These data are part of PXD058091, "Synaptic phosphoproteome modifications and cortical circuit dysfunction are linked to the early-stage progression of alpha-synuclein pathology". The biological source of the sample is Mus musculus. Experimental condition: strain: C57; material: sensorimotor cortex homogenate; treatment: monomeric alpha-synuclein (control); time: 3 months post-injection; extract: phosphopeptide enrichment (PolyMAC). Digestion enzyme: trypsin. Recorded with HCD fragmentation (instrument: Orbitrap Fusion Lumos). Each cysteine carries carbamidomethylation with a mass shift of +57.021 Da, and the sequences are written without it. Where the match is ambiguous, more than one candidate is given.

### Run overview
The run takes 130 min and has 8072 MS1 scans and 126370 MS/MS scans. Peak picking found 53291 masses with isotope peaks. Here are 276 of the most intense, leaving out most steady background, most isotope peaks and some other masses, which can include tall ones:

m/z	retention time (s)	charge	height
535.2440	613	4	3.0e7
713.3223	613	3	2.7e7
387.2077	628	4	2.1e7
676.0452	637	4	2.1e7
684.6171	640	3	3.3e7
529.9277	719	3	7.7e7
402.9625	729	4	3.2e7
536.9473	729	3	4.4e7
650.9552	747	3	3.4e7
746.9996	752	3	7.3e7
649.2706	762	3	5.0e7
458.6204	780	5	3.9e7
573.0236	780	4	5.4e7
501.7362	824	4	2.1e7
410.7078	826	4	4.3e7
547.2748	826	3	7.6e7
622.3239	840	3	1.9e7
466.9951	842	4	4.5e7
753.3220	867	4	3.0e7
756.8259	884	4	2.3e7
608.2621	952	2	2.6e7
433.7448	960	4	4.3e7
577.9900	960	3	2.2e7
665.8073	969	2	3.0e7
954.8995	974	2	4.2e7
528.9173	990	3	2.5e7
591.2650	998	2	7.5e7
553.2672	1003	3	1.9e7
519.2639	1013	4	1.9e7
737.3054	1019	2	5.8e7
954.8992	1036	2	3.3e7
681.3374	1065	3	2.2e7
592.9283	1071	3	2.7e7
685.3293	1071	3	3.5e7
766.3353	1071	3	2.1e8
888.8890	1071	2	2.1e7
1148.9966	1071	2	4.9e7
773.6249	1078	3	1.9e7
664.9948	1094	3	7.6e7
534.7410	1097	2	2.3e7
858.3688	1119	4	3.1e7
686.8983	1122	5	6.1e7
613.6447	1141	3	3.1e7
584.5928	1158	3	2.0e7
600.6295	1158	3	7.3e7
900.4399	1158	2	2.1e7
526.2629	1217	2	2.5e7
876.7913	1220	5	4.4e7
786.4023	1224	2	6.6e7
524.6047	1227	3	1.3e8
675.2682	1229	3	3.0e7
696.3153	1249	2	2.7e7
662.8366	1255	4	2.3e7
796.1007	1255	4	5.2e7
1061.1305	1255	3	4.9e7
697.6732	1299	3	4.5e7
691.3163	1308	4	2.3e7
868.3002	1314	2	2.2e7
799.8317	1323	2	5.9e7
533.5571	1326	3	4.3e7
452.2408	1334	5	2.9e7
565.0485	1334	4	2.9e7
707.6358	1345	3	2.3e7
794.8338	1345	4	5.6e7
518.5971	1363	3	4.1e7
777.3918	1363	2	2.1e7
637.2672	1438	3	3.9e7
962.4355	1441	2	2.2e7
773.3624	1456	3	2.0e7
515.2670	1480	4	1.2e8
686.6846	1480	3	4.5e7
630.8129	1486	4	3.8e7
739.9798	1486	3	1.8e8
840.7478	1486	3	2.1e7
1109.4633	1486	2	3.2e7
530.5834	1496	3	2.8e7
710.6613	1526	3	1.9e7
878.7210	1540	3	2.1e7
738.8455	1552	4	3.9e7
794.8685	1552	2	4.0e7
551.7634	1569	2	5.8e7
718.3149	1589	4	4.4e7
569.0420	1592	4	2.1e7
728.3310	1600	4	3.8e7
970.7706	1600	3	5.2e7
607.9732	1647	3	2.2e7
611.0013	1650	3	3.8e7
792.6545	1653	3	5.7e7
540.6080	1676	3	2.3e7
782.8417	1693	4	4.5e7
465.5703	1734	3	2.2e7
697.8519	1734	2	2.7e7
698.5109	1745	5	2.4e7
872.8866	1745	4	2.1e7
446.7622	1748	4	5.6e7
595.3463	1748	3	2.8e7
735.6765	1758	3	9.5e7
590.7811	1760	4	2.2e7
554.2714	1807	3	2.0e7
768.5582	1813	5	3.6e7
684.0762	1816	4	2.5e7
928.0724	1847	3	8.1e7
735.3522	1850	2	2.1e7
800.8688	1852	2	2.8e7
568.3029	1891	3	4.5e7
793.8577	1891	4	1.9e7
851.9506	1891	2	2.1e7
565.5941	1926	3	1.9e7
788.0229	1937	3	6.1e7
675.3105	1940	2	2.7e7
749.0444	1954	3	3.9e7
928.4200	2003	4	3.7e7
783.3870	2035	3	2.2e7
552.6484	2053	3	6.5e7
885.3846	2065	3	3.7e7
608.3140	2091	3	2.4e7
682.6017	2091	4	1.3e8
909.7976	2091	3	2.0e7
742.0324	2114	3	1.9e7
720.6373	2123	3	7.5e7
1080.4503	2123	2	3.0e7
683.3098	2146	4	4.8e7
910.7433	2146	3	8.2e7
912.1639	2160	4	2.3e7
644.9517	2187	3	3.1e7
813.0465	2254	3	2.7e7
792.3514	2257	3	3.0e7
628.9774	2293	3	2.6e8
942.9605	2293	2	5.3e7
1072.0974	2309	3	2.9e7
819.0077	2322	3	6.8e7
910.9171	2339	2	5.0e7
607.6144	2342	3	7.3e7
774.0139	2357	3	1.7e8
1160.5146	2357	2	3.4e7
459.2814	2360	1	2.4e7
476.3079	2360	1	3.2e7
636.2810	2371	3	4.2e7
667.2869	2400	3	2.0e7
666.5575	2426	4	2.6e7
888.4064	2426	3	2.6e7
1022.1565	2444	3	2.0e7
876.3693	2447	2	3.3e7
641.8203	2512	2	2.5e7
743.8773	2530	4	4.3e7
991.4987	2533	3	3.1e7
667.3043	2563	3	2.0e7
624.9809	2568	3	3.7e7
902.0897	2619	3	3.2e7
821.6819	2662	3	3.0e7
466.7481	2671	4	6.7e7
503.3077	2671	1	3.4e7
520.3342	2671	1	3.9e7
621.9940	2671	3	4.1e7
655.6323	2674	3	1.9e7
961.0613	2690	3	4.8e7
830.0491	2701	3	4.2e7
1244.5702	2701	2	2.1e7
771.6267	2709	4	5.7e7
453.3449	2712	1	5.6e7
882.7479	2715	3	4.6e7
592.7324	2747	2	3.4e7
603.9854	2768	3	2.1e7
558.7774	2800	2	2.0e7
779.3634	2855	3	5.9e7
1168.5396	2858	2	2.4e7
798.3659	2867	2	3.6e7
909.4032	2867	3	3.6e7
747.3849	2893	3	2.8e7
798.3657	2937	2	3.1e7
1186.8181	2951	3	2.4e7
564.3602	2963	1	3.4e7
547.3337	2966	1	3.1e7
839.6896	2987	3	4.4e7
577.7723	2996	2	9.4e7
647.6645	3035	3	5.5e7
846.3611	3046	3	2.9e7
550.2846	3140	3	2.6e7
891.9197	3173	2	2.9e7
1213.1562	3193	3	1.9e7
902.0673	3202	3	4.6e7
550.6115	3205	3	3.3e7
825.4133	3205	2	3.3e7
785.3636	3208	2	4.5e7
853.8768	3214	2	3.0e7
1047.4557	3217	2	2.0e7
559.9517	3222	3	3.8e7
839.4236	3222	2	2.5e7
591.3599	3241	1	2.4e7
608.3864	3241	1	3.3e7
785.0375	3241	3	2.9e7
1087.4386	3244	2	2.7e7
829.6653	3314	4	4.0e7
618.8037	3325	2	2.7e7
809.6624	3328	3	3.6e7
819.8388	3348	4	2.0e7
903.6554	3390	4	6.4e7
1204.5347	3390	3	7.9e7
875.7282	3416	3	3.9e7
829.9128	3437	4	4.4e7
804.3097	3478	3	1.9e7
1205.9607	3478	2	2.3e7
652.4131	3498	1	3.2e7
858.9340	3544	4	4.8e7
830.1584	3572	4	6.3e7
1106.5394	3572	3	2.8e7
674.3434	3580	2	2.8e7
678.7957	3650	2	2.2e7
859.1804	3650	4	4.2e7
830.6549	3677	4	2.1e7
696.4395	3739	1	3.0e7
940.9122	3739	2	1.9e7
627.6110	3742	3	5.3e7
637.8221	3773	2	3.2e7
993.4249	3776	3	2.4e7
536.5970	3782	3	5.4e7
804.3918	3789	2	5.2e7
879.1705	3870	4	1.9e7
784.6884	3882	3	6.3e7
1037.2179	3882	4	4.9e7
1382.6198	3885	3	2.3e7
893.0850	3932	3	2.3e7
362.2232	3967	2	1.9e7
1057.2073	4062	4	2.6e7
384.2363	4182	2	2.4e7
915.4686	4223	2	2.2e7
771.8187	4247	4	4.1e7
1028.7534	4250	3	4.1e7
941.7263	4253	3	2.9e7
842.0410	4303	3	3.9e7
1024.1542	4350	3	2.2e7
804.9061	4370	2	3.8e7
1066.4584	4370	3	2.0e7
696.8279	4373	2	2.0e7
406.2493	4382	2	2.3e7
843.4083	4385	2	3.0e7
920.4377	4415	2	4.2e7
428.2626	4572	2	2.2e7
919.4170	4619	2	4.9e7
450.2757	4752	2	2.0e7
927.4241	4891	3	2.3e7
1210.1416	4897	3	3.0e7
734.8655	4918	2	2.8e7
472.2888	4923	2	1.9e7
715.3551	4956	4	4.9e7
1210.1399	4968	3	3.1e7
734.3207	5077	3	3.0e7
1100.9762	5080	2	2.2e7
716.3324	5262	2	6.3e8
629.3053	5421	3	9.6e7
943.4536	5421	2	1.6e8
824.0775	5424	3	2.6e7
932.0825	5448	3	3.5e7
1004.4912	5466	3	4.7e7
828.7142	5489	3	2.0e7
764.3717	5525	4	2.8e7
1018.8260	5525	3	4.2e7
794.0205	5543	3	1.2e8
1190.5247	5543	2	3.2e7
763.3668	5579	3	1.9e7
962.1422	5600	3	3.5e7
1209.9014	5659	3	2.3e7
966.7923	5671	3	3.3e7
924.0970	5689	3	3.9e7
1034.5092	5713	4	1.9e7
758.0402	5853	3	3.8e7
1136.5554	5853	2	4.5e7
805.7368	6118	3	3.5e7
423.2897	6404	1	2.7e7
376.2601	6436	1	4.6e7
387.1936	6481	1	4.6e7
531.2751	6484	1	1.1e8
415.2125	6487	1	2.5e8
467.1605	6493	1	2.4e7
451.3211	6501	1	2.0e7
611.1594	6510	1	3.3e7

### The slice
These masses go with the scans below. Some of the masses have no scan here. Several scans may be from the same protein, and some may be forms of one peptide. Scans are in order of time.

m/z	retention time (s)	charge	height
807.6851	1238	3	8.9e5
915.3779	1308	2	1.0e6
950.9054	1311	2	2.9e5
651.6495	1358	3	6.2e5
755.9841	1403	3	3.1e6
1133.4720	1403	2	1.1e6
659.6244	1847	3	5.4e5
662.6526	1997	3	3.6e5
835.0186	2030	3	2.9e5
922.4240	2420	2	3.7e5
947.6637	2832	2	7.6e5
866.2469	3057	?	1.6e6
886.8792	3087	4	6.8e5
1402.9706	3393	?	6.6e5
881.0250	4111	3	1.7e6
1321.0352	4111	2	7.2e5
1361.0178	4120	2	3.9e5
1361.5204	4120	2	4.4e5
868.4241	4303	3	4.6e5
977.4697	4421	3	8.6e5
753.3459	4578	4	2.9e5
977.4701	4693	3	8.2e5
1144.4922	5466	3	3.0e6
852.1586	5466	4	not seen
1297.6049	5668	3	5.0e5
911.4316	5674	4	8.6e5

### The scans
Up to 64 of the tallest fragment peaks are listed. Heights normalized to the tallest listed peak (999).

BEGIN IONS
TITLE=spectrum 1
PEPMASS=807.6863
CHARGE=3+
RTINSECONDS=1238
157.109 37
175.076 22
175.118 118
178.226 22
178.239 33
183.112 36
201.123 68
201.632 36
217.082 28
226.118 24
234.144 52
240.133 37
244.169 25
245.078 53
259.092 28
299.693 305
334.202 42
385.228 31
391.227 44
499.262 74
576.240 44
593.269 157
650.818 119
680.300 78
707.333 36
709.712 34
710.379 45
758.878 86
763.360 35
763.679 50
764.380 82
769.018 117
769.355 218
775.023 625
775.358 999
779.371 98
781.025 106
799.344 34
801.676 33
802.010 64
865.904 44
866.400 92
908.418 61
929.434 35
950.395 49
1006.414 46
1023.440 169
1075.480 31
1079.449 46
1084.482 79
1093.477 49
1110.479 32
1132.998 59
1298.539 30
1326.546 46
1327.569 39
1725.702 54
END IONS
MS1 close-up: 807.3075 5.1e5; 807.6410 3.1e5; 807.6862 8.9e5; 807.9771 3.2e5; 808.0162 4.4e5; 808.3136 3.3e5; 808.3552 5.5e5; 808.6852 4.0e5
Likeliest peptide: RASYDSVEDSSESENS[Phospho]PVARR
How sure: very high
What each peak is:
mz,ion
175.118,y1
201.632,y3 2+
299.693,y5 2+
593.269,b5
680.300,b6
779.371,b7
908.418,b8
1023.440,b9
1110.479,b10
1326.546,b12
157.109,y1-H2O
385.228,y3-NH3
334.202,y6-H3PO4 2+
391.227,y7-H3PO4 2+
499.262,y9-H3PO4 2+
650.818,y12-H3PO4 2+
865.904,y16-H3PO4 2+
576.240,b5-NH3
1006.414,b9-NH3
1725.702,b16-H3PO4
775.023,p-H3PO4 3+
801.676,p-H2O 3+
802.010,p-NH3 3+
217.082,internal-SE
245.078,internal-ED
775.358,p-H3PO4 3+ isotope

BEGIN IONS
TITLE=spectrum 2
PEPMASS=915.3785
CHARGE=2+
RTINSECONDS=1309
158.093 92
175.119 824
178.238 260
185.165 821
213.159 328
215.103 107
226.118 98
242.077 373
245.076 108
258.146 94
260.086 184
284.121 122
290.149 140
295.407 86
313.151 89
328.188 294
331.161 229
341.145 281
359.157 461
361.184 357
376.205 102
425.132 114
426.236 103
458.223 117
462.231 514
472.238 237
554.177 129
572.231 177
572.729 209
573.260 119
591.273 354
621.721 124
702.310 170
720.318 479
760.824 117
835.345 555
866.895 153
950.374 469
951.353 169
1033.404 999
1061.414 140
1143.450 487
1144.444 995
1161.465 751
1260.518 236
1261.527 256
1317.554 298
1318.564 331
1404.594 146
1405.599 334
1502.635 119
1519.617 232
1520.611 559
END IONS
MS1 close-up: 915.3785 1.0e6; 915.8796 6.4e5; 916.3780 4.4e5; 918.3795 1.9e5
Likeliest peptide: IVDSGVQT[Phospho]DDEETADR
How sure: very high
What each peak is:
mz,ion
175.119,y1
290.149,y2
361.184,y3
462.231,y4
591.273,y5
720.318,y6
835.345,y7
950.374,y8
213.159,b2
328.188,b3
472.238,b5
158.093,y1-NH3
573.260,y5-H2O
702.310,y6-H2O
1033.404,y9-H3PO4
1161.465,y10-H3PO4
621.721,y10-NH3 2+
1260.518,y11-H3PO4
1317.554,y12-H3PO4
1404.594,y13-H3PO4
1519.617,y14-H3PO4
185.165,a2
215.103,internal-VD
242.077,internal-DSG-H2O
245.076,internal-DE
260.086,internal-DSG
359.157,internal-VDSG
1261.527,y11-H3PO4 isotope
1318.564,y12-H3PO4 isotope

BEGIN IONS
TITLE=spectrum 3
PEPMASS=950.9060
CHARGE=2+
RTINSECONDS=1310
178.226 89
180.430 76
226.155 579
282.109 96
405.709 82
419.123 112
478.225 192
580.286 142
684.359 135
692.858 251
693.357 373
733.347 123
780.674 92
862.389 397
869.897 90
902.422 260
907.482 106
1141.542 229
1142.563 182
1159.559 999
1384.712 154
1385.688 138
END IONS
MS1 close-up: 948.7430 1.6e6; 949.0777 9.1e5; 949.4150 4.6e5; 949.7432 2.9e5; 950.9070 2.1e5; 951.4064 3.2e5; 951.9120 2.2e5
Likeliest peptide: S[Phospho]M[Oxidation]SDPKPLSPTADESSR
How sure: moderate
Other possibilities: SM[Oxidation]S[Phospho]DPKPLSPTADESSR, very low
What each peak is (best match):
mz,ion
478.225,y4
862.389,y8
1159.559,y11
580.286,y11 2+
1384.712,y13
692.858,y13 2+
1141.542,y11-H2O
419.123,b4-H3PO4
226.155,internal-PK
693.357,y13 2+ isotope

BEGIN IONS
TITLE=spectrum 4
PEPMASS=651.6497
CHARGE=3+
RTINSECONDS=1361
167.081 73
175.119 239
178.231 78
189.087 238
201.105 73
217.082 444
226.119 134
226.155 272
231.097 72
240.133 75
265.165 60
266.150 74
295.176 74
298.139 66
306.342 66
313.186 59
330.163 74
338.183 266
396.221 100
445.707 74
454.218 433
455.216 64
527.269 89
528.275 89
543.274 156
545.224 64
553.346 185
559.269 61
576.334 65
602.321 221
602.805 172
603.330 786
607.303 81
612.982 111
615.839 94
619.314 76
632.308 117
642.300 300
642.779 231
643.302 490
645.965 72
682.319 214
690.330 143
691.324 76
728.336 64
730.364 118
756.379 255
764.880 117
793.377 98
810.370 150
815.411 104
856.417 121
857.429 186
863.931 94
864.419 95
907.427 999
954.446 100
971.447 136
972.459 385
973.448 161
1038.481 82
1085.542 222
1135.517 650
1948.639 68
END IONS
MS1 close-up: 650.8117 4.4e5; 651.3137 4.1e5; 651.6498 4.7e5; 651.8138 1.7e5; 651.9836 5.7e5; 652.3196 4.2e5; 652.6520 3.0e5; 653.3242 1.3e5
Likeliest peptide: KPTS[Phospho]PVKPMPQNTEYR
How sure: high
What each peak is:
mz,ion
175.119,y1
338.183,y2
682.319,y5
810.370,y6
907.427,y7
454.218,y7 2+
1038.481,y8
1135.517,y9
632.308,y10 2+
730.364,y12 2+
226.155,b2
690.330,b6
445.707,y7-NH3 2+
559.269,y9-H2O 2+
764.880,y13-H3PO4 2+
815.411,y14-H3PO4 2+
863.931,y15-H3PO4 2+
396.221,b4-H3PO4
645.965,p-NH3 3+

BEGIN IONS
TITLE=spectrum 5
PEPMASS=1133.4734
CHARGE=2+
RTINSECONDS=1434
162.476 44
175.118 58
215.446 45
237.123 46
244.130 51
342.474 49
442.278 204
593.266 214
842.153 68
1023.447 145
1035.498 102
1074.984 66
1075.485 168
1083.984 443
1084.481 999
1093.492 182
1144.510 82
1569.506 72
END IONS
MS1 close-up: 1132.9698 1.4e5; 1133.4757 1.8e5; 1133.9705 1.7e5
Likeliest peptide: RASYDSVEDSSESENS[Phospho]PVAR isolated at M+1
How sure: very low
Other possibilities: RASYDSVEDS[Phospho]SESENSPVAR isolated at M+1, very low; RASYDSVEDSSES[Phospho]ENSPVAR isolated at M+1, very low
What each peak is (best match):
mz,ion
175.118,y1
442.278,y4
593.266,b5
1023.447,b9
1144.510,y11-H3PO4
1083.984,p-H3PO4 2+
1084.481,p-H3PO4 2+ isotope

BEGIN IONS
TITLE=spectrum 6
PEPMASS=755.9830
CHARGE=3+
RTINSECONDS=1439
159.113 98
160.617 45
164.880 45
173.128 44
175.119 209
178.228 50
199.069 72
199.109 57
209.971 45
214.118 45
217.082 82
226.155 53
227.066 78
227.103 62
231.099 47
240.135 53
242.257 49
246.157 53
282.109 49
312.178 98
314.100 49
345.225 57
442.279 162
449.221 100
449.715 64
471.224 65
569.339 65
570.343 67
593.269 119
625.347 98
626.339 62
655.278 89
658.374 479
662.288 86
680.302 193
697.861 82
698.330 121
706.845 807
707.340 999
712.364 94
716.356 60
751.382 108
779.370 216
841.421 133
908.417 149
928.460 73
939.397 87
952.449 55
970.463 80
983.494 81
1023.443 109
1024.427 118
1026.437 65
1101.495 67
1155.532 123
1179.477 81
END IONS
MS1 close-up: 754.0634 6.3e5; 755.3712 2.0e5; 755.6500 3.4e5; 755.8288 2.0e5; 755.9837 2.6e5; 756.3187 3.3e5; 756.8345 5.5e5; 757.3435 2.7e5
Likeliest peptide: RASYDSVEDSSESENS[Phospho]PVAR isolated at M+1
How sure: high
What each peak is:
mz,ion
175.119,y1
246.157,y2
345.225,y3
442.279,y4
939.397,y8
593.269,b5
680.302,b6
779.370,b7
908.417,b8
1023.443,b9
625.347,y6-H3PO4
841.421,y8-H3PO4
970.463,y9-H3PO4
662.288,b6-H2O

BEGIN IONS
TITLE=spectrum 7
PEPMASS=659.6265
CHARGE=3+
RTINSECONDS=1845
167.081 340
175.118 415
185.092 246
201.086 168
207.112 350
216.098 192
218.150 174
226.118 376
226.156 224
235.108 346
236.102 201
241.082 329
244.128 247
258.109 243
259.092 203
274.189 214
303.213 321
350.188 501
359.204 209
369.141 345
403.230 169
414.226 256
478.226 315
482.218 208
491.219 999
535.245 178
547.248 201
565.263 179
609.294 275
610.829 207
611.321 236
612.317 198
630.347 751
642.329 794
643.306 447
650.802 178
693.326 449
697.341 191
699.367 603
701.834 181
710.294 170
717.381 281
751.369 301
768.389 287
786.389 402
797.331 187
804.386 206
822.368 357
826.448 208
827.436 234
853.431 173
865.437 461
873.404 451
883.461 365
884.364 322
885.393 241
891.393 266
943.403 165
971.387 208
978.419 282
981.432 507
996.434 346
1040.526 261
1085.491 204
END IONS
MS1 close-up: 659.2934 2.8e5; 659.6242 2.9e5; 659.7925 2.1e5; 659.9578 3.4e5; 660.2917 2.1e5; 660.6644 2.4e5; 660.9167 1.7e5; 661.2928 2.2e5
Likeliest peptide: KDSFSQESSPSS[Phospho]PSDLAK
How sure: moderate
Other possibilities: KDSFSQESSPS[Phospho]SPSDLAK, very low
What each peak is (best match):
mz,ion
218.150,y2
630.347,y6
797.331,y7
884.364,y8
981.432,y9
491.219,y9 2+
244.128,b2
478.226,b4
565.263,b5
693.326,b6
822.368,b7
996.434,b9
547.248,b10 2+
699.367,y7-H3PO4
350.188,y7-H3PO4 2+
786.389,y8-H3PO4
883.461,y9-H3PO4
482.218,y9-H2O 2+
226.118,b2-H2O
891.393,b8-H2O
978.419,b9-H2O
167.081,internal-SP-H2O
185.092,internal-SP
207.112,internal-SF-CO
216.098,internal-SQ
235.108,internal-SF
258.109,internal-QE

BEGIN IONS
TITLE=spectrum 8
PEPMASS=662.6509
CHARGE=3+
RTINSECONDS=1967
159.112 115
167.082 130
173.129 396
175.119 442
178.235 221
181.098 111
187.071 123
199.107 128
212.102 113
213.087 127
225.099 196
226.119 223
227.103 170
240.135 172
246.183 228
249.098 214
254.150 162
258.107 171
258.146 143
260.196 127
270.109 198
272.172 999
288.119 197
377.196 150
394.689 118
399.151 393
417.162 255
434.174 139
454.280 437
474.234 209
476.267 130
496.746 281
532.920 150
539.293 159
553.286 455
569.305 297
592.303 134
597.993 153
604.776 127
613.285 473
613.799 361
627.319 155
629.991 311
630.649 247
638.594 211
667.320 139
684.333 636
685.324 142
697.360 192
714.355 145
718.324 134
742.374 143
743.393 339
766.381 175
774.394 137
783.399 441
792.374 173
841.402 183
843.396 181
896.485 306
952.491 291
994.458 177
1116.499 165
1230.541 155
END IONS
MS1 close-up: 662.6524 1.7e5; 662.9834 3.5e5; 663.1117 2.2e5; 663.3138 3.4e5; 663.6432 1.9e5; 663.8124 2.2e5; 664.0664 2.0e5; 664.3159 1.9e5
Likeliest peptide: KEHKENPELVDDLS[Phospho]PR
How sure: very high
What each peak is:
mz,ion
175.119,y1
272.172,y2
994.458,y8
258.146,b2
766.381,b6
496.746,b8 2+
553.286,b9 2+
774.394,b13 2+
454.280,y4-H3PO4
569.305,y5-H3PO4
684.333,y6-H3PO4
783.399,y7-H3PO4
896.485,y8-H3PO4
240.135,b2-H2O
377.196,b3-H2O
629.991,p-H3PO4 3+

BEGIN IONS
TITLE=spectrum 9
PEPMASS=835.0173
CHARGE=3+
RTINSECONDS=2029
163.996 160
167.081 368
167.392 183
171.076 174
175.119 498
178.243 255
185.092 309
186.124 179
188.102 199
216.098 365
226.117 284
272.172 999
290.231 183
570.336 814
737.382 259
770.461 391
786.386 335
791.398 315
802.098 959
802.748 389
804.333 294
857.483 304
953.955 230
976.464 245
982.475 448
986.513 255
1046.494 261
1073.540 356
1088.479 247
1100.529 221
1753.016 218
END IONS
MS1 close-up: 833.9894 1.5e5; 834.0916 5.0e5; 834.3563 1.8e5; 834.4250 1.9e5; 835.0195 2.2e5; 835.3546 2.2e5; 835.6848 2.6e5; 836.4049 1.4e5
Likeliest peptide: NTQGGHS[Phospho]RNSSGS[Phospho]SESSLPNLAR
How sure: very low
Other possibilities: NTQGGHS[Phospho]RNSS[Phospho]GSSESSLPNLAR, very low; NTQGGHS[Phospho]RNS[Phospho]SGSSESSLPNLAR, very low; NTQGGHSRNSS[Phospho]GS[Phospho]SESSLPNLAR, very low
What each peak is (best match):
mz,ion
175.119,y1
570.336,y5
857.483,y8
216.098,b2
188.102,a2

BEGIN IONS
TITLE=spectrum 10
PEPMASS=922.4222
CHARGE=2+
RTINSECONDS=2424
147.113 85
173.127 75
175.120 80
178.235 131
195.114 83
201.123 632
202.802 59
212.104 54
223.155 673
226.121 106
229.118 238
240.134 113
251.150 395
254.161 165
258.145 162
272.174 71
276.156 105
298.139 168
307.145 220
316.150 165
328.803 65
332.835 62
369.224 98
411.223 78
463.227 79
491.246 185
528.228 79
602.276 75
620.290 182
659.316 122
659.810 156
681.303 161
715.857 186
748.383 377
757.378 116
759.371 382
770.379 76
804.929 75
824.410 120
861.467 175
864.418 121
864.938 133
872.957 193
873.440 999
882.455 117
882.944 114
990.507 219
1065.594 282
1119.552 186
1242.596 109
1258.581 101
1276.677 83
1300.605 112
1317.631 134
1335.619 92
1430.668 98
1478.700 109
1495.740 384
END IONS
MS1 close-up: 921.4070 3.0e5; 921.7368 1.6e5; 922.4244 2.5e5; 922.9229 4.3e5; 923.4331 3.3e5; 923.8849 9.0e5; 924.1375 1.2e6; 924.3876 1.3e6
Likeliest peptide: DISIS[Phospho]EEEIKESQEK
How sure: high
What each peak is:
mz,ion
147.113,y1
276.156,y2
491.246,y4
620.290,y5
748.383,y6
861.467,y7
990.507,y8
1119.552,y9
229.118,b2
316.150,b3
258.145,y2-H2O
602.276,y5-H2O
659.316,y11-H3PO4 2+
715.857,y12-H3PO4 2+
759.371,y13-H3PO4 2+
298.139,b3-H2O
411.223,b4-H2O
201.123,a2

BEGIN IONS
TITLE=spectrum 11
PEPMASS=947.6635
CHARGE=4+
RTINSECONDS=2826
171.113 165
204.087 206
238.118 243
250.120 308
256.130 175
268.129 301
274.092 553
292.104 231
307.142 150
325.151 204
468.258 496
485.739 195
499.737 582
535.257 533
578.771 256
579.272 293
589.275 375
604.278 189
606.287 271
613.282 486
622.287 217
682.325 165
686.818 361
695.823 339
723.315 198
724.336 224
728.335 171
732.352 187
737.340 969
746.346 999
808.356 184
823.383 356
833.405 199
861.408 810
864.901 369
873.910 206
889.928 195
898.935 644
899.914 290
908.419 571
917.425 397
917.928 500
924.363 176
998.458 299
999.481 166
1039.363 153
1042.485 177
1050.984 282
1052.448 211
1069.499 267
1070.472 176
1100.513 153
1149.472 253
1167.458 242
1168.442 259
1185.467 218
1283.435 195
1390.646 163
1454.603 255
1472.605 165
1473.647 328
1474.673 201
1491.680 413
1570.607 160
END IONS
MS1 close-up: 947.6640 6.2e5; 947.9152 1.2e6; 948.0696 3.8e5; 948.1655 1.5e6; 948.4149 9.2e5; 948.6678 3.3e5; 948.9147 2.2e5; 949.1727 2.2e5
Likeliest peptide: SRGEGSSSLHASSFTPGTSPTSVSSLDEDSDSS[Phospho]PSHK
How sure: moderate
Other possibilities: SRGEGSSSLHASSFTPGTSPTSVSSLDEDSDS[Phospho]SPSHK, very low; SRGEGSSSLHASSFTPGTSPTSVSSLDEDS[Phospho]DSSPSHK, very low
What each peak is (best match):
mz,ion
468.258,y4
924.363,y8
1039.363,y9
1283.435,y11
1570.607,y14
861.408,b9
998.458,b10
499.737,b10 2+
1069.499,b11
535.257,b11 2+
578.771,b12 2+
622.287,b13 2+
1390.646,b14
695.823,b14 2+
1491.680,b15
746.346,b15 2+
823.383,b17 2+
873.910,b18 2+
917.425,b19 2+
1185.467,y11-H3PO4
1472.605,y14-H3PO4
613.282,b13-H2O 2+
686.818,b14-H2O 2+
1474.673,b15-NH3
737.340,b15-H2O 2+
864.901,b18-H2O 2+
908.419,b19-H2O 2+
1050.984,b22-H2O 2+
1100.513,b23-H2O 2+
238.118,internal-TPG-H2O
256.130,internal-TPG
579.272,b12 2+ isotope
917.928,b19 2+ isotope

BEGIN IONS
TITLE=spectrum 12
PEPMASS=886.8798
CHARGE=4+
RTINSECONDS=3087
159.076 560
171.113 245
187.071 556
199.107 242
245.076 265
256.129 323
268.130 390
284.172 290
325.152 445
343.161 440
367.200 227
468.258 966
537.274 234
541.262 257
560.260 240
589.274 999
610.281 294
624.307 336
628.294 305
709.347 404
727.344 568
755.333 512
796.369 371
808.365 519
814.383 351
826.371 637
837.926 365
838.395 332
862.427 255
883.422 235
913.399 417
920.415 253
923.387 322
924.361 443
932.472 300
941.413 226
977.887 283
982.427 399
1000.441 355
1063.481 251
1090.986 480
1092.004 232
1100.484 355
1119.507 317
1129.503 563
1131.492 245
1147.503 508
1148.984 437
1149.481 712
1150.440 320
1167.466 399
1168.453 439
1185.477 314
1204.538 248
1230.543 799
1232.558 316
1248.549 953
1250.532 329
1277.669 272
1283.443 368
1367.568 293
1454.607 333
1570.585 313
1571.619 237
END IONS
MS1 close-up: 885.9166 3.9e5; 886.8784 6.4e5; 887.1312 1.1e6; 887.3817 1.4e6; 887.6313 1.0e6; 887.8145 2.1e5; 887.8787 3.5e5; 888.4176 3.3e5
Likeliest peptide: GEGSSSLHASSFTPGTSPTSVSSLDEDSDSS[Phospho]PSHK
How sure: moderate
Other possibilities: GEGSSSLHASSFTPGTSPTSVSSLDEDSDS[Phospho]SPSHK, very low
What each peak is (best match):
mz,ion
284.172,y2
468.258,y4
924.361,y8
1283.443,y11
1570.585,y14
977.887,y18 2+
1148.984,y22 2+
187.071,b2
755.333,b8
826.371,b9
913.399,b10
1000.441,b11
1147.503,b12
1248.549,b13
537.274,y5-H3PO4
624.307,y6-H3PO4
941.413,y9-H3PO4
1185.477,y11-H3PO4
808.365,b9-H2O
982.427,b11-H2O
1129.503,b12-H2O
1230.543,b13-H2O
159.076,a2
1119.507,a12
171.113,internal-TP-CO
199.107,internal-TP
245.076,internal-DE
256.129,internal-TPG
343.161,internal-PGTS
541.262,internal-PGTSPT
1149.481,y22 2+ isotope

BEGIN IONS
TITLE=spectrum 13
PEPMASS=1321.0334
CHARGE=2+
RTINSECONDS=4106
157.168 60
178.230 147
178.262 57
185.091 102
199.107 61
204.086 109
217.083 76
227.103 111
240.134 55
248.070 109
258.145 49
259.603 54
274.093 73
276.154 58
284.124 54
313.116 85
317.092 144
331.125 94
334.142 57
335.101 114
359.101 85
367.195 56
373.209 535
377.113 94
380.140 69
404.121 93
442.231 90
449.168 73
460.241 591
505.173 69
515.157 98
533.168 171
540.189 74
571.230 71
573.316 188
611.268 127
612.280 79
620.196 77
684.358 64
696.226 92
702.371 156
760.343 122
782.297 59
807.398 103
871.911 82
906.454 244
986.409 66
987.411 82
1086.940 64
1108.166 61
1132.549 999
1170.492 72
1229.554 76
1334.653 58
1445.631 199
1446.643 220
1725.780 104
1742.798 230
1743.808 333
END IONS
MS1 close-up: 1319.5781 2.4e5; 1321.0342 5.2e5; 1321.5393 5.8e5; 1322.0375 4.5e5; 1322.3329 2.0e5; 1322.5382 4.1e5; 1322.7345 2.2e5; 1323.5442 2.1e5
Likeliest peptide: SSCSEYSPSIES[Phospho]DPEGFEISPEK
How sure: high
What each peak is:
mz,ion
276.154,y2
373.209,y3
460.241,y4
573.316,y5
702.371,y6
906.454,y8
1132.549,y10
335.101,b3
258.145,y2-H2O
442.231,y4-H2O
684.358,y6-H2O
1229.554,y11-H2O
1445.631,y13-H3PO4
1742.798,y16-H3PO4
871.911,y16-H3PO4 2+
317.092,b3-H2O
404.121,b4-H2O
533.168,b5-H2O
696.226,b6-H2O
185.091,internal-SP
199.107,internal-PE-CO
217.083,internal-SE
227.103,internal-PE
248.070,internal-SC
284.124,internal-PEG
359.101,internal-CSE-H2O
377.113,internal-CSE
1446.643,y13-H3PO4 isotope
1743.808,y16-H3PO4 isotope

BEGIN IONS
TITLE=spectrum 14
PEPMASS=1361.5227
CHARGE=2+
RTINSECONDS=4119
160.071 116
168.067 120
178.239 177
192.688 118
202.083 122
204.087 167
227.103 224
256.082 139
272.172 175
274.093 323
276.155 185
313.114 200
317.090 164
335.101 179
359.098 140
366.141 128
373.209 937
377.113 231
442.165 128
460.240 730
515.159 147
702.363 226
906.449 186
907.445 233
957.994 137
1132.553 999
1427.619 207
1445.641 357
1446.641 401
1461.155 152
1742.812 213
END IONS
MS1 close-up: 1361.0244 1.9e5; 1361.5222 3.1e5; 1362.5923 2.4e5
Likeliest peptide: SSCSEYS[Phospho]PSIES[Phospho]DPEGFEISPEK isolated at M+1
How sure: low
Other possibilities: SSCS[Phospho]EYSPSIES[Phospho]DPEGFEISPEK isolated at M+1, very low; SSCSEY[Phospho]SPSIES[Phospho]DPEGFEISPEK isolated at M+1, very low
What each peak is (best match):
mz,ion
276.155,y2
373.209,y3
460.240,y4
702.363,y6
906.449,y8
1132.553,y10
335.101,b3
1445.641,y13-H3PO4
1742.812,y16-H3PO4
317.090,b3-H2O
227.103,internal-PE
359.098,internal-CSE-H2O
377.113,internal-CSE
907.445,y8 isotope
1446.641,y13-H3PO4 isotope

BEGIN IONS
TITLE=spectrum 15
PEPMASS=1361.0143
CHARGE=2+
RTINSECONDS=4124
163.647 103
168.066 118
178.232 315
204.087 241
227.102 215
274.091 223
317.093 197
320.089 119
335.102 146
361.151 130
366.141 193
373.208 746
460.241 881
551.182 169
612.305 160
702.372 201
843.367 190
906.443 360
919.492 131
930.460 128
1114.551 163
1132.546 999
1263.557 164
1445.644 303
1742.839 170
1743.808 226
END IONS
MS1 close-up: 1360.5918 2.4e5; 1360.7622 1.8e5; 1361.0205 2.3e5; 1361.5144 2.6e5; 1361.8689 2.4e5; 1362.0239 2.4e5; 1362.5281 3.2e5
Relative to scan 13, the neutral mass is about 79.96 Da heavier. Recurring here: that scan's b3, y3, y4, y6, y8 and y10.
Likeliest peptide: SSCSEYS[Phospho]PSIES[Phospho]DPEGFEISPEK
How sure: low
Other possibilities: SSCSEYS[Phospho]PS[Phospho]IESDPEGFEISPEK, very low
What each peak is (best match):
mz,ion
373.208,y3
460.241,y4
702.372,y6
906.443,y8
1132.546,y10
335.102,b3
551.182,b5
1114.551,y10-H2O
1445.644,y13-H3PO4
1742.839,y16-H3PO4
317.093,b3-H2O
227.102,internal-PE

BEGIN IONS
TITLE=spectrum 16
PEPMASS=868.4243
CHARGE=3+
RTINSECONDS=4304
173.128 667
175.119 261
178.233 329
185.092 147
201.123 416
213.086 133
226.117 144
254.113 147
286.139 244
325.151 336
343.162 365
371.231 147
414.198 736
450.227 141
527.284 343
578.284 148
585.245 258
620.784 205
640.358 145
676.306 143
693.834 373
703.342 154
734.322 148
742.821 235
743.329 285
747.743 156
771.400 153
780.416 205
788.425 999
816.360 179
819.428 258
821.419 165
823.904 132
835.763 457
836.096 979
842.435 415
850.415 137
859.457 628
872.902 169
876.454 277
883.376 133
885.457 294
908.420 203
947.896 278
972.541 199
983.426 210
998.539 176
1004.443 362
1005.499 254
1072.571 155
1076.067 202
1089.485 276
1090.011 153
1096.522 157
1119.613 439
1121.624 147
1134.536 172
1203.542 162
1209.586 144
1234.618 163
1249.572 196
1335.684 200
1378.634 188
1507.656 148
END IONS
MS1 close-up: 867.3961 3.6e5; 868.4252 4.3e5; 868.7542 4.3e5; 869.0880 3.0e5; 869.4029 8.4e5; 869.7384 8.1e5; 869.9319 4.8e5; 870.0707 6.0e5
Likeliest peptide: T[Phospho]TETRRSQEVTDFLAPLQTSSR
How sure: low
Other possibilities: TT[Phospho]ETRRSQEVTDFLAPLQTSSR, very low; TTETRRS[Phospho]QEVTDFLAPLQTSSR, very low; TTET[Phospho]RRSQEVTDFLAPLQTSSR, very low
What each peak is (best match):
mz,ion
175.119,y1
450.227,y4
578.284,y5
788.425,y7
859.457,y8
972.541,y9
1119.613,y10
1335.684,y12
585.245,b9 2+
742.821,b12 2+
816.360,b13 2+
872.902,b14 2+
908.420,b15 2+
771.400,y7-NH3
842.435,y8-NH3
185.092,b2-H3PO4
676.306,b11-H2O 2+
693.834,b12-H3PO4 2+
734.322,b12-NH3 2+
823.904,b14-H3PO4 2+
835.763,p-H3PO4 3+
527.284,internal-PLQTS
743.329,b12 2+ isotope
836.096,p-H3PO4 3+ isotope

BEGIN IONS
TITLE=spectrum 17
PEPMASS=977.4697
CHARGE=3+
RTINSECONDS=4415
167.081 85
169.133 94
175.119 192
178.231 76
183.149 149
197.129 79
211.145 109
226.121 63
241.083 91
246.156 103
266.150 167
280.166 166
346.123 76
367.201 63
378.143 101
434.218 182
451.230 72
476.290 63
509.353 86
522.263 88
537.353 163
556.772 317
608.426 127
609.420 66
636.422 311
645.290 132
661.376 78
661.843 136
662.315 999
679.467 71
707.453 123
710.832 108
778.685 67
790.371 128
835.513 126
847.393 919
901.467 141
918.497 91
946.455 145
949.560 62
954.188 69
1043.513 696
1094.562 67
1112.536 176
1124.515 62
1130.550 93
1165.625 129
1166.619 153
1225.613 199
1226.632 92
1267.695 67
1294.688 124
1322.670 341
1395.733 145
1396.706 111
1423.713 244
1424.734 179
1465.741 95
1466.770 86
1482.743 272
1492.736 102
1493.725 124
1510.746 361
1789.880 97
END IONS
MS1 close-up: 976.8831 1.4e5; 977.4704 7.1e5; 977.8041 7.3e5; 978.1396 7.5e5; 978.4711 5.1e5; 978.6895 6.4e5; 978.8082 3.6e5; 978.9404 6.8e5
Likeliest peptide: GRIPIVAQNSEEESPLS[Phospho]PVGQPMGMAR
How sure: very high
What each peak is:
mz,ion
175.119,y1
246.156,y2
434.218,y4
662.315,y6
790.371,y7
847.393,y8
946.455,y9
1043.513,y10
522.263,y10 2+
710.832,y13 2+
537.353,b5
636.422,b6
707.453,b7
835.513,b8
949.560,b9
1165.625,b11
1294.688,b12
1423.713,b13
1510.746,b14
645.290,y6-NH3
1112.536,y11-H3PO4
556.772,y11-H3PO4 2+
1225.613,y12-H3PO4
1322.670,y13-H3PO4
661.843,y13-H3PO4 2+
1492.736,b14-H2O
1493.725,b14-NH3
1789.880,b17-H3PO4
509.353,a5
608.426,a6
679.467,a7
1395.733,a13
169.133,internal-PV-CO
183.149,internal-IP-CO
197.129,internal-PV
211.145,internal-IP
226.121,internal-QP
346.123,internal-SEE
378.143,internal-PLS[Phospho]
1166.619,b11 isotope

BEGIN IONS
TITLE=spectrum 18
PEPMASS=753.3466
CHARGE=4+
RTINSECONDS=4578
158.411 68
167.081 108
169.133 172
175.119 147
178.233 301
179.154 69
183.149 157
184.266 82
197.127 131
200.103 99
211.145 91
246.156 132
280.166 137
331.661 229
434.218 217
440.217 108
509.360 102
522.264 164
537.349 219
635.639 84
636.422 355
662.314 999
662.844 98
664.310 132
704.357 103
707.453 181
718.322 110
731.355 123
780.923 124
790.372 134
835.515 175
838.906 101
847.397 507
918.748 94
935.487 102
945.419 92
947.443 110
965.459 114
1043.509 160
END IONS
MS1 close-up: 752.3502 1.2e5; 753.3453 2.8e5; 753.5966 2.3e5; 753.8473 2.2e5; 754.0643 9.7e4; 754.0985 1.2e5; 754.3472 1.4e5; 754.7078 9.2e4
Relative to scan 17, the neutral mass is about 79.97 Da heavier. Recurring here: that scan's y1, y2, y4, y6, y7, y8, y10 and y10 2+.
Likeliest peptide: GRIPIVAQNSEEES[Phospho]PLS[Phospho]PVGQPMGMAR
How sure: low
Other possibilities: GRIPIVAQNS[Phospho]EEES[Phospho]PLSPVGQPMGMAR, very low; GRIPIVAQNS[Phospho]EEESPLS[Phospho]PVGQPMGMAR, very low
What each peak is (best match):
mz,ion
175.119,y1
246.156,y2
434.218,y4
662.314,y6
331.661,y6 2+
790.372,y7
847.397,y8
1043.509,y10
522.264,y10 2+
537.349,b5
636.422,b6
707.453,b7
835.515,b8
509.360,a5
169.133,internal-PV-CO
183.149,internal-IP-CO
197.127,internal-PV
200.103,internal-AQ
211.145,internal-IP

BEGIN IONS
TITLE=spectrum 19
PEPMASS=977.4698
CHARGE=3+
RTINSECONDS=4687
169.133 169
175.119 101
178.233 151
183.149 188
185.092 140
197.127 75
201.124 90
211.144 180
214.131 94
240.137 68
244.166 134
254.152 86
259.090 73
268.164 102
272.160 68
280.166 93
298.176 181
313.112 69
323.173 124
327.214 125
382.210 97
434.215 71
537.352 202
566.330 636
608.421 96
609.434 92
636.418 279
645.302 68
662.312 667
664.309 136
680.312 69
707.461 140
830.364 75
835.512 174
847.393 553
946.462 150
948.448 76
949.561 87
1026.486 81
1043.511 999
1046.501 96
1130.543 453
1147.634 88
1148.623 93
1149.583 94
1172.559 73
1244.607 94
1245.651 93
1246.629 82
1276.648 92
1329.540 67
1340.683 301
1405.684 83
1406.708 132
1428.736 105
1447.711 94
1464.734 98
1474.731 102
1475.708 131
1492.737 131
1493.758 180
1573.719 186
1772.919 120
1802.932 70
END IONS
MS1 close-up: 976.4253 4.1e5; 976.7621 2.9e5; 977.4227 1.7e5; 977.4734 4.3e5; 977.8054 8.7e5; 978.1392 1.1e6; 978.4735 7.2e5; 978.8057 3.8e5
Same precursor as scan 17, but 5 min later. A modification may sit on another residue here, which would move the fragments between the two sites. Recurring here: that scan's b8, b9, y1, y4, y6, y8, y9 and y10.
Likeliest peptide: GRIPIVAQNS[Phospho]EEESPLSPVGQPMGMAR
How sure: moderate
Other possibilities: GRIPIVAQNSEEES[Phospho]PLSPVGQPMGMAR, very low
What each peak is (best match):
mz,ion
175.119,y1
434.215,y4
662.312,y6
847.393,y8
946.462,y9
1043.511,y10
1130.543,y11
1340.683,y13
214.131,b2
327.214,b3
537.352,b5
636.418,b6
707.461,b7
835.512,b8
949.561,b9
830.364,y8-NH3
1026.486,y10-NH3
1147.634,b11-H3PO4
1492.737,b14-H3PO4
608.421,a6
169.133,internal-PV-CO
183.149,internal-IP-CO
185.092,internal-SP
197.127,internal-PV
201.124,internal-LS
211.144,internal-IP
254.152,internal-PVG
280.166,internal-SPL-H2O
298.176,internal-SPL
382.210,internal-PVGQ

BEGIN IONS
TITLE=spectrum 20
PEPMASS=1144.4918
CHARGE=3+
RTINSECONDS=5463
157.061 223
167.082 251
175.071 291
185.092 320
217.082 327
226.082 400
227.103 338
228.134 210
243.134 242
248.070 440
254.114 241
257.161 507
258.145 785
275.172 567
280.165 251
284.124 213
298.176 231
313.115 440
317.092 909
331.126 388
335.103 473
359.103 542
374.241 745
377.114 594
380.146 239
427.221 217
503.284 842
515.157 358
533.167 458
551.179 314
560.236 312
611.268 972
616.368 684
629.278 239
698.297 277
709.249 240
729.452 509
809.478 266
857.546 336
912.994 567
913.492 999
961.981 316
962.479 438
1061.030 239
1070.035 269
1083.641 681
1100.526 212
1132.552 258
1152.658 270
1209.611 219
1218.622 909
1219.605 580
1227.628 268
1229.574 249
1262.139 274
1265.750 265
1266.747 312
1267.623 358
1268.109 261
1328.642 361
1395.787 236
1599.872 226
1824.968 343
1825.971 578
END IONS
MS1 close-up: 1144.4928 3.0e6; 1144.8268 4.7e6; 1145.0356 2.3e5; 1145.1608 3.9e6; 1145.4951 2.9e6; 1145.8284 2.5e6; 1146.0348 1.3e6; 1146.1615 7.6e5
Likeliest peptide: SSCSEYSPSIES[Phospho]DPEGFEIS[Phospho]PEKIIEVQK
How sure: moderate
Other possibilities: SSCSEYS[Phospho]PSIESDPEGFEIS[Phospho]PEKIIEVQK, very low
What each peak is (best match):
mz,ion
275.172,y2
374.241,y3
503.284,y4
616.368,y5
729.452,y6
857.546,y7
1083.641,y9
961.981,y16 2+
175.071,b2
335.103,b3
551.179,b5
257.161,y2-H2O
258.145,y2-NH3
1152.658,y10-H3PO4
1265.750,y11-H3PO4
1824.968,y16-H3PO4
912.994,y16-H3PO4 2+
157.061,b2-H2O
317.092,b3-H2O
533.167,b5-H2O
280.165,internal-PSI-H2O
284.124,internal-PEG
298.176,internal-PSI
359.103,internal-CSE-H2O
377.114,internal-CSE
380.146,internal-SEY
427.221,internal-PSIE
560.236,internal-PEGFE
709.249,internal-PSIES[Phospho]D
913.492,y16-H3PO4 2+ isotope
962.479,y16 2+ isotope
1266.747,y11-H3PO4 isotope
1825.971,y16-H3PO4 isotope

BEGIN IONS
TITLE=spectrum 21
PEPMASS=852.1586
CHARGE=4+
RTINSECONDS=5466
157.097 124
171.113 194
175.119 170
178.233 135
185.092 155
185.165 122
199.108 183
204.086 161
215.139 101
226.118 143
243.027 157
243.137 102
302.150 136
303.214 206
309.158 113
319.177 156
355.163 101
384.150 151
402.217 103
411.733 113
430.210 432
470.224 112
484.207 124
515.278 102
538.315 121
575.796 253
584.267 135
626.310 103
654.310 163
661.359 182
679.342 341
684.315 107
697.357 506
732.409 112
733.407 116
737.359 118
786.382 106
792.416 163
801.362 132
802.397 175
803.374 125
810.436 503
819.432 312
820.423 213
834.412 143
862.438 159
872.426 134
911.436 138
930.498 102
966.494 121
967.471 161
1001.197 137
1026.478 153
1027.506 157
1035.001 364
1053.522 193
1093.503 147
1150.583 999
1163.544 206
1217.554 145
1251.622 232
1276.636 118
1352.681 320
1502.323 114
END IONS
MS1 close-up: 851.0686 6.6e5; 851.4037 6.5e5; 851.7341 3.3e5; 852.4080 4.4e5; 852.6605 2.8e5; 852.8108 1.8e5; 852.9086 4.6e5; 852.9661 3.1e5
Likeliest peptide: LGGSAES[Phospho]LIPGFQPTQGDAFTTPSFSAGTAEKR
How sure: low
Other possibilities: LGGS[Phospho]AESLIPGFQPTQGDAFTTPSFSAGTAEKR, very low
What each peak is (best match):
mz,ion
175.119,y1
303.214,y2
661.359,y6
819.432,y8
966.494,y9
1053.522,y10
1150.583,y11
575.796,y11 2+
1251.622,y12
1352.681,y13
1035.001,y20 2+
171.113,b2
802.397,y8-NH3
834.412,y16-H2O 2+
1026.478,y20-NH3 2+
584.267,b7-H3PO4
697.357,b8-H3PO4
810.436,b9-H3PO4
157.097,internal-PS-CO
185.092,internal-PS
199.108,internal-PT
226.118,internal-QP
302.150,internal-PGF
430.210,internal-PGFQ

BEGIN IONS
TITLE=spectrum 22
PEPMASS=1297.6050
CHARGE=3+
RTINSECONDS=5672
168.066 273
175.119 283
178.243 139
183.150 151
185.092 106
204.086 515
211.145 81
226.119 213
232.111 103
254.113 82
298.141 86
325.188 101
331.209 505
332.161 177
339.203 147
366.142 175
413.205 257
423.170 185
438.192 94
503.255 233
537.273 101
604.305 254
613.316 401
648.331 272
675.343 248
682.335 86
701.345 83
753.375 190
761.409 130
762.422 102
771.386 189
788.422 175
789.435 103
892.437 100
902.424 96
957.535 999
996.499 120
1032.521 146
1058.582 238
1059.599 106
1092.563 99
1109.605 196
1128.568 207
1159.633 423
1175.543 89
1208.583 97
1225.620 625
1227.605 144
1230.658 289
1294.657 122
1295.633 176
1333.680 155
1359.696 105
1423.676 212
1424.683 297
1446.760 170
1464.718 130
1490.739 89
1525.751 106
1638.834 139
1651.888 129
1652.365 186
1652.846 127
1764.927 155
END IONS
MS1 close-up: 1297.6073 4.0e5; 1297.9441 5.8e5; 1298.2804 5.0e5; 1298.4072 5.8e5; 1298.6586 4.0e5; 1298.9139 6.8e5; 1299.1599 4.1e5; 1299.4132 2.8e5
Likeliest peptide: VYCVEGTPINFSTATSLSDLTIES[Phospho]PPNELATGDGVR
How sure: moderate
Other possibilities: VYCVEGT[Phospho]PINFSTATSLSDLTIESPPNELATGDGVR, very low
What each peak is (best match):
mz,ion
175.119,y1
331.209,y3
503.255,y5
604.305,y6
675.343,y7
788.422,y8
1128.568,y11
1225.620,y12
613.316,y12 2+
423.170,b3
1208.583,y12-NH3
1423.676,y14-H3PO4
325.188,internal-PIN
1424.683,y14-H3PO4 isotope

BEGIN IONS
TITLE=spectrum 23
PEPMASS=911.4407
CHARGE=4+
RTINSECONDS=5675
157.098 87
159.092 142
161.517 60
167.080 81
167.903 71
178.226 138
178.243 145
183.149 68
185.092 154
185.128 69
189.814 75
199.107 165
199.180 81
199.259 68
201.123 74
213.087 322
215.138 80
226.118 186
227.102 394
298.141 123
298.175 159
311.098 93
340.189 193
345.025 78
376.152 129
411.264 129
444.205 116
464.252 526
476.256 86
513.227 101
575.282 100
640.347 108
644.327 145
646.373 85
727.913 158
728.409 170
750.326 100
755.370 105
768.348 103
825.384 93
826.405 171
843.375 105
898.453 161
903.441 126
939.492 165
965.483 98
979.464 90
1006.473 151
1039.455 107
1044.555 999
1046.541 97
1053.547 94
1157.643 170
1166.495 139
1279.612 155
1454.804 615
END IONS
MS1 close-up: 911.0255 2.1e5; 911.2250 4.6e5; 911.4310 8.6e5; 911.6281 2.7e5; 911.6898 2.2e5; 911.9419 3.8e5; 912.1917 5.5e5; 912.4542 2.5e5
Likeliest peptide: SPQGLSDTGY[Phospho]SSDGISGSLGEIPSLIPSDEKDLLK
How sure: very low
Other possibilities: S[Phospho]PQGLSDTGYSSDGISGSLGEIPSLIPSDEKDLLK, very low; SPQGLSDTGYSSDGIS[Phospho]GSLGEIPSLIPSDEKDLLK, very low; SPQGLSDTGYSS[Phospho]DGISGSLGEIPSLIPSDEKDLLK, very low
What each peak is (best match):
mz,ion
1044.555,y9
1157.643,y10
1454.804,y13
727.913,y13 2+
185.092,b2
843.375,b9
728.409,y6-NH3
167.080,b2-H2O
768.348,b8-H2O
825.384,b9-H2O
157.098,a2
298.175,internal-IPS

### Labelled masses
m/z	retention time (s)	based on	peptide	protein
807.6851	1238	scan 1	RASYDSVEDSSESENS[Phospho]PVARR	Pclo
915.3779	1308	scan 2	IVDSGVQT[Phospho]DDEETADR	Pclo
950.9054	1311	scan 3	S[Phospho]M[Oxidation]SDPKPLSPTADESSR (site uncertain)	Pclo
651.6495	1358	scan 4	KPTS[Phospho]PVKPMPQNTEYR	Apc
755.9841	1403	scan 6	RASYDSVEDSSESENS[Phospho]PVAR isolated at M+1	Pclo
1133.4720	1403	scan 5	RASYDSVEDSSESENS[Phospho]PVAR isolated at M+1 (only a guess)	Pclo, if the peptide is right
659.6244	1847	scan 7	KDSFSQESSPSS[Phospho]PSDLAK (site uncertain)	Pclo
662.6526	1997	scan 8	KEHKENPELVDDLS[Phospho]PR	Pclo
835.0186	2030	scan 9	NTQGGHS[Phospho]RNSSGS[Phospho]SESSLPNLAR (only a guess)	Aak1, if the peptide is right
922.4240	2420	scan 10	DISIS[Phospho]EEEIKESQEK	Pclo
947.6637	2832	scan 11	SRGEGSSSLHASSFTPGTSPTSVSSLDEDSDSS[Phospho]PSHK (site uncertain)	Pclo
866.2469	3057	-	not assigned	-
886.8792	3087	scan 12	GEGSSSLHASSFTPGTSPTSVSSLDEDSDSS[Phospho]PSHK (site uncertain)	Pclo
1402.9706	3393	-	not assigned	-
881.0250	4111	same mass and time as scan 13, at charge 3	SSCSEYSPSIES[Phospho]DPEGFEISPEK	Pclo
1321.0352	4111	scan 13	SSCSEYSPSIES[Phospho]DPEGFEISPEK	Pclo
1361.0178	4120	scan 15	SSCSEYS[Phospho]PSIES[Phospho]DPEGFEISPEK (uncertain)	Pclo, if the peptide is right
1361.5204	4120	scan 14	SSCSEYS[Phospho]PSIES[Phospho]DPEGFEISPEK isolated at M+1 (uncertain)	Pclo, if the peptide is right
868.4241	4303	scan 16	T[Phospho]TETRRSQEVTDFLAPLQTSSR (site uncertain)	Pclo
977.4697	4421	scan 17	GRIPIVAQNSEEESPLS[Phospho]PVGQPMGMAR	Pclo
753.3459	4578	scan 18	GRIPIVAQNSEEES[Phospho]PLS[Phospho]PVGQPMGMAR (site uncertain)	Pclo
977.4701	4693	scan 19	GRIPIVAQNS[Phospho]EEESPLSPVGQPMGMAR (site uncertain)	Pclo
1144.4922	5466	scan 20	SSCSEYSPSIES[Phospho]DPEGFEIS[Phospho]PEKIIEVQK (site uncertain)	Pclo
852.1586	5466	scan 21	LGGSAES[Phospho]LIPGFQPTQGDAFTTPSFSAGTAEKR (site uncertain)	Aak1
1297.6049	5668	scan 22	VYCVEGTPINFSTATSLSDLTIES[Phospho]PPNELATGDGVR (uncertain)	Apc, if the peptide is right
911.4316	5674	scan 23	SPQGLSDTGY[Phospho]SSDGISGSLGEIPSLIPSDEKDLLK (only a guess)	Pclo, if the peptide is right

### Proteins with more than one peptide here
- Scans 1, 2, 3, 6, 7, 8, 10, 11, 12, 13, 16, 17, 18, 19 and 20: 13 peptides of Protein piccolo (Pclo, Q9QYX7). These scans cover residues 1330-1347, 1396-1410, 1426-1462, 1647-1683, 1789-1817, 3369-3384, 3608-3624, 4010-4031 and 4277-4303 of its 5068 residues. Scans 5, 14, 15 and 23 may belong here too.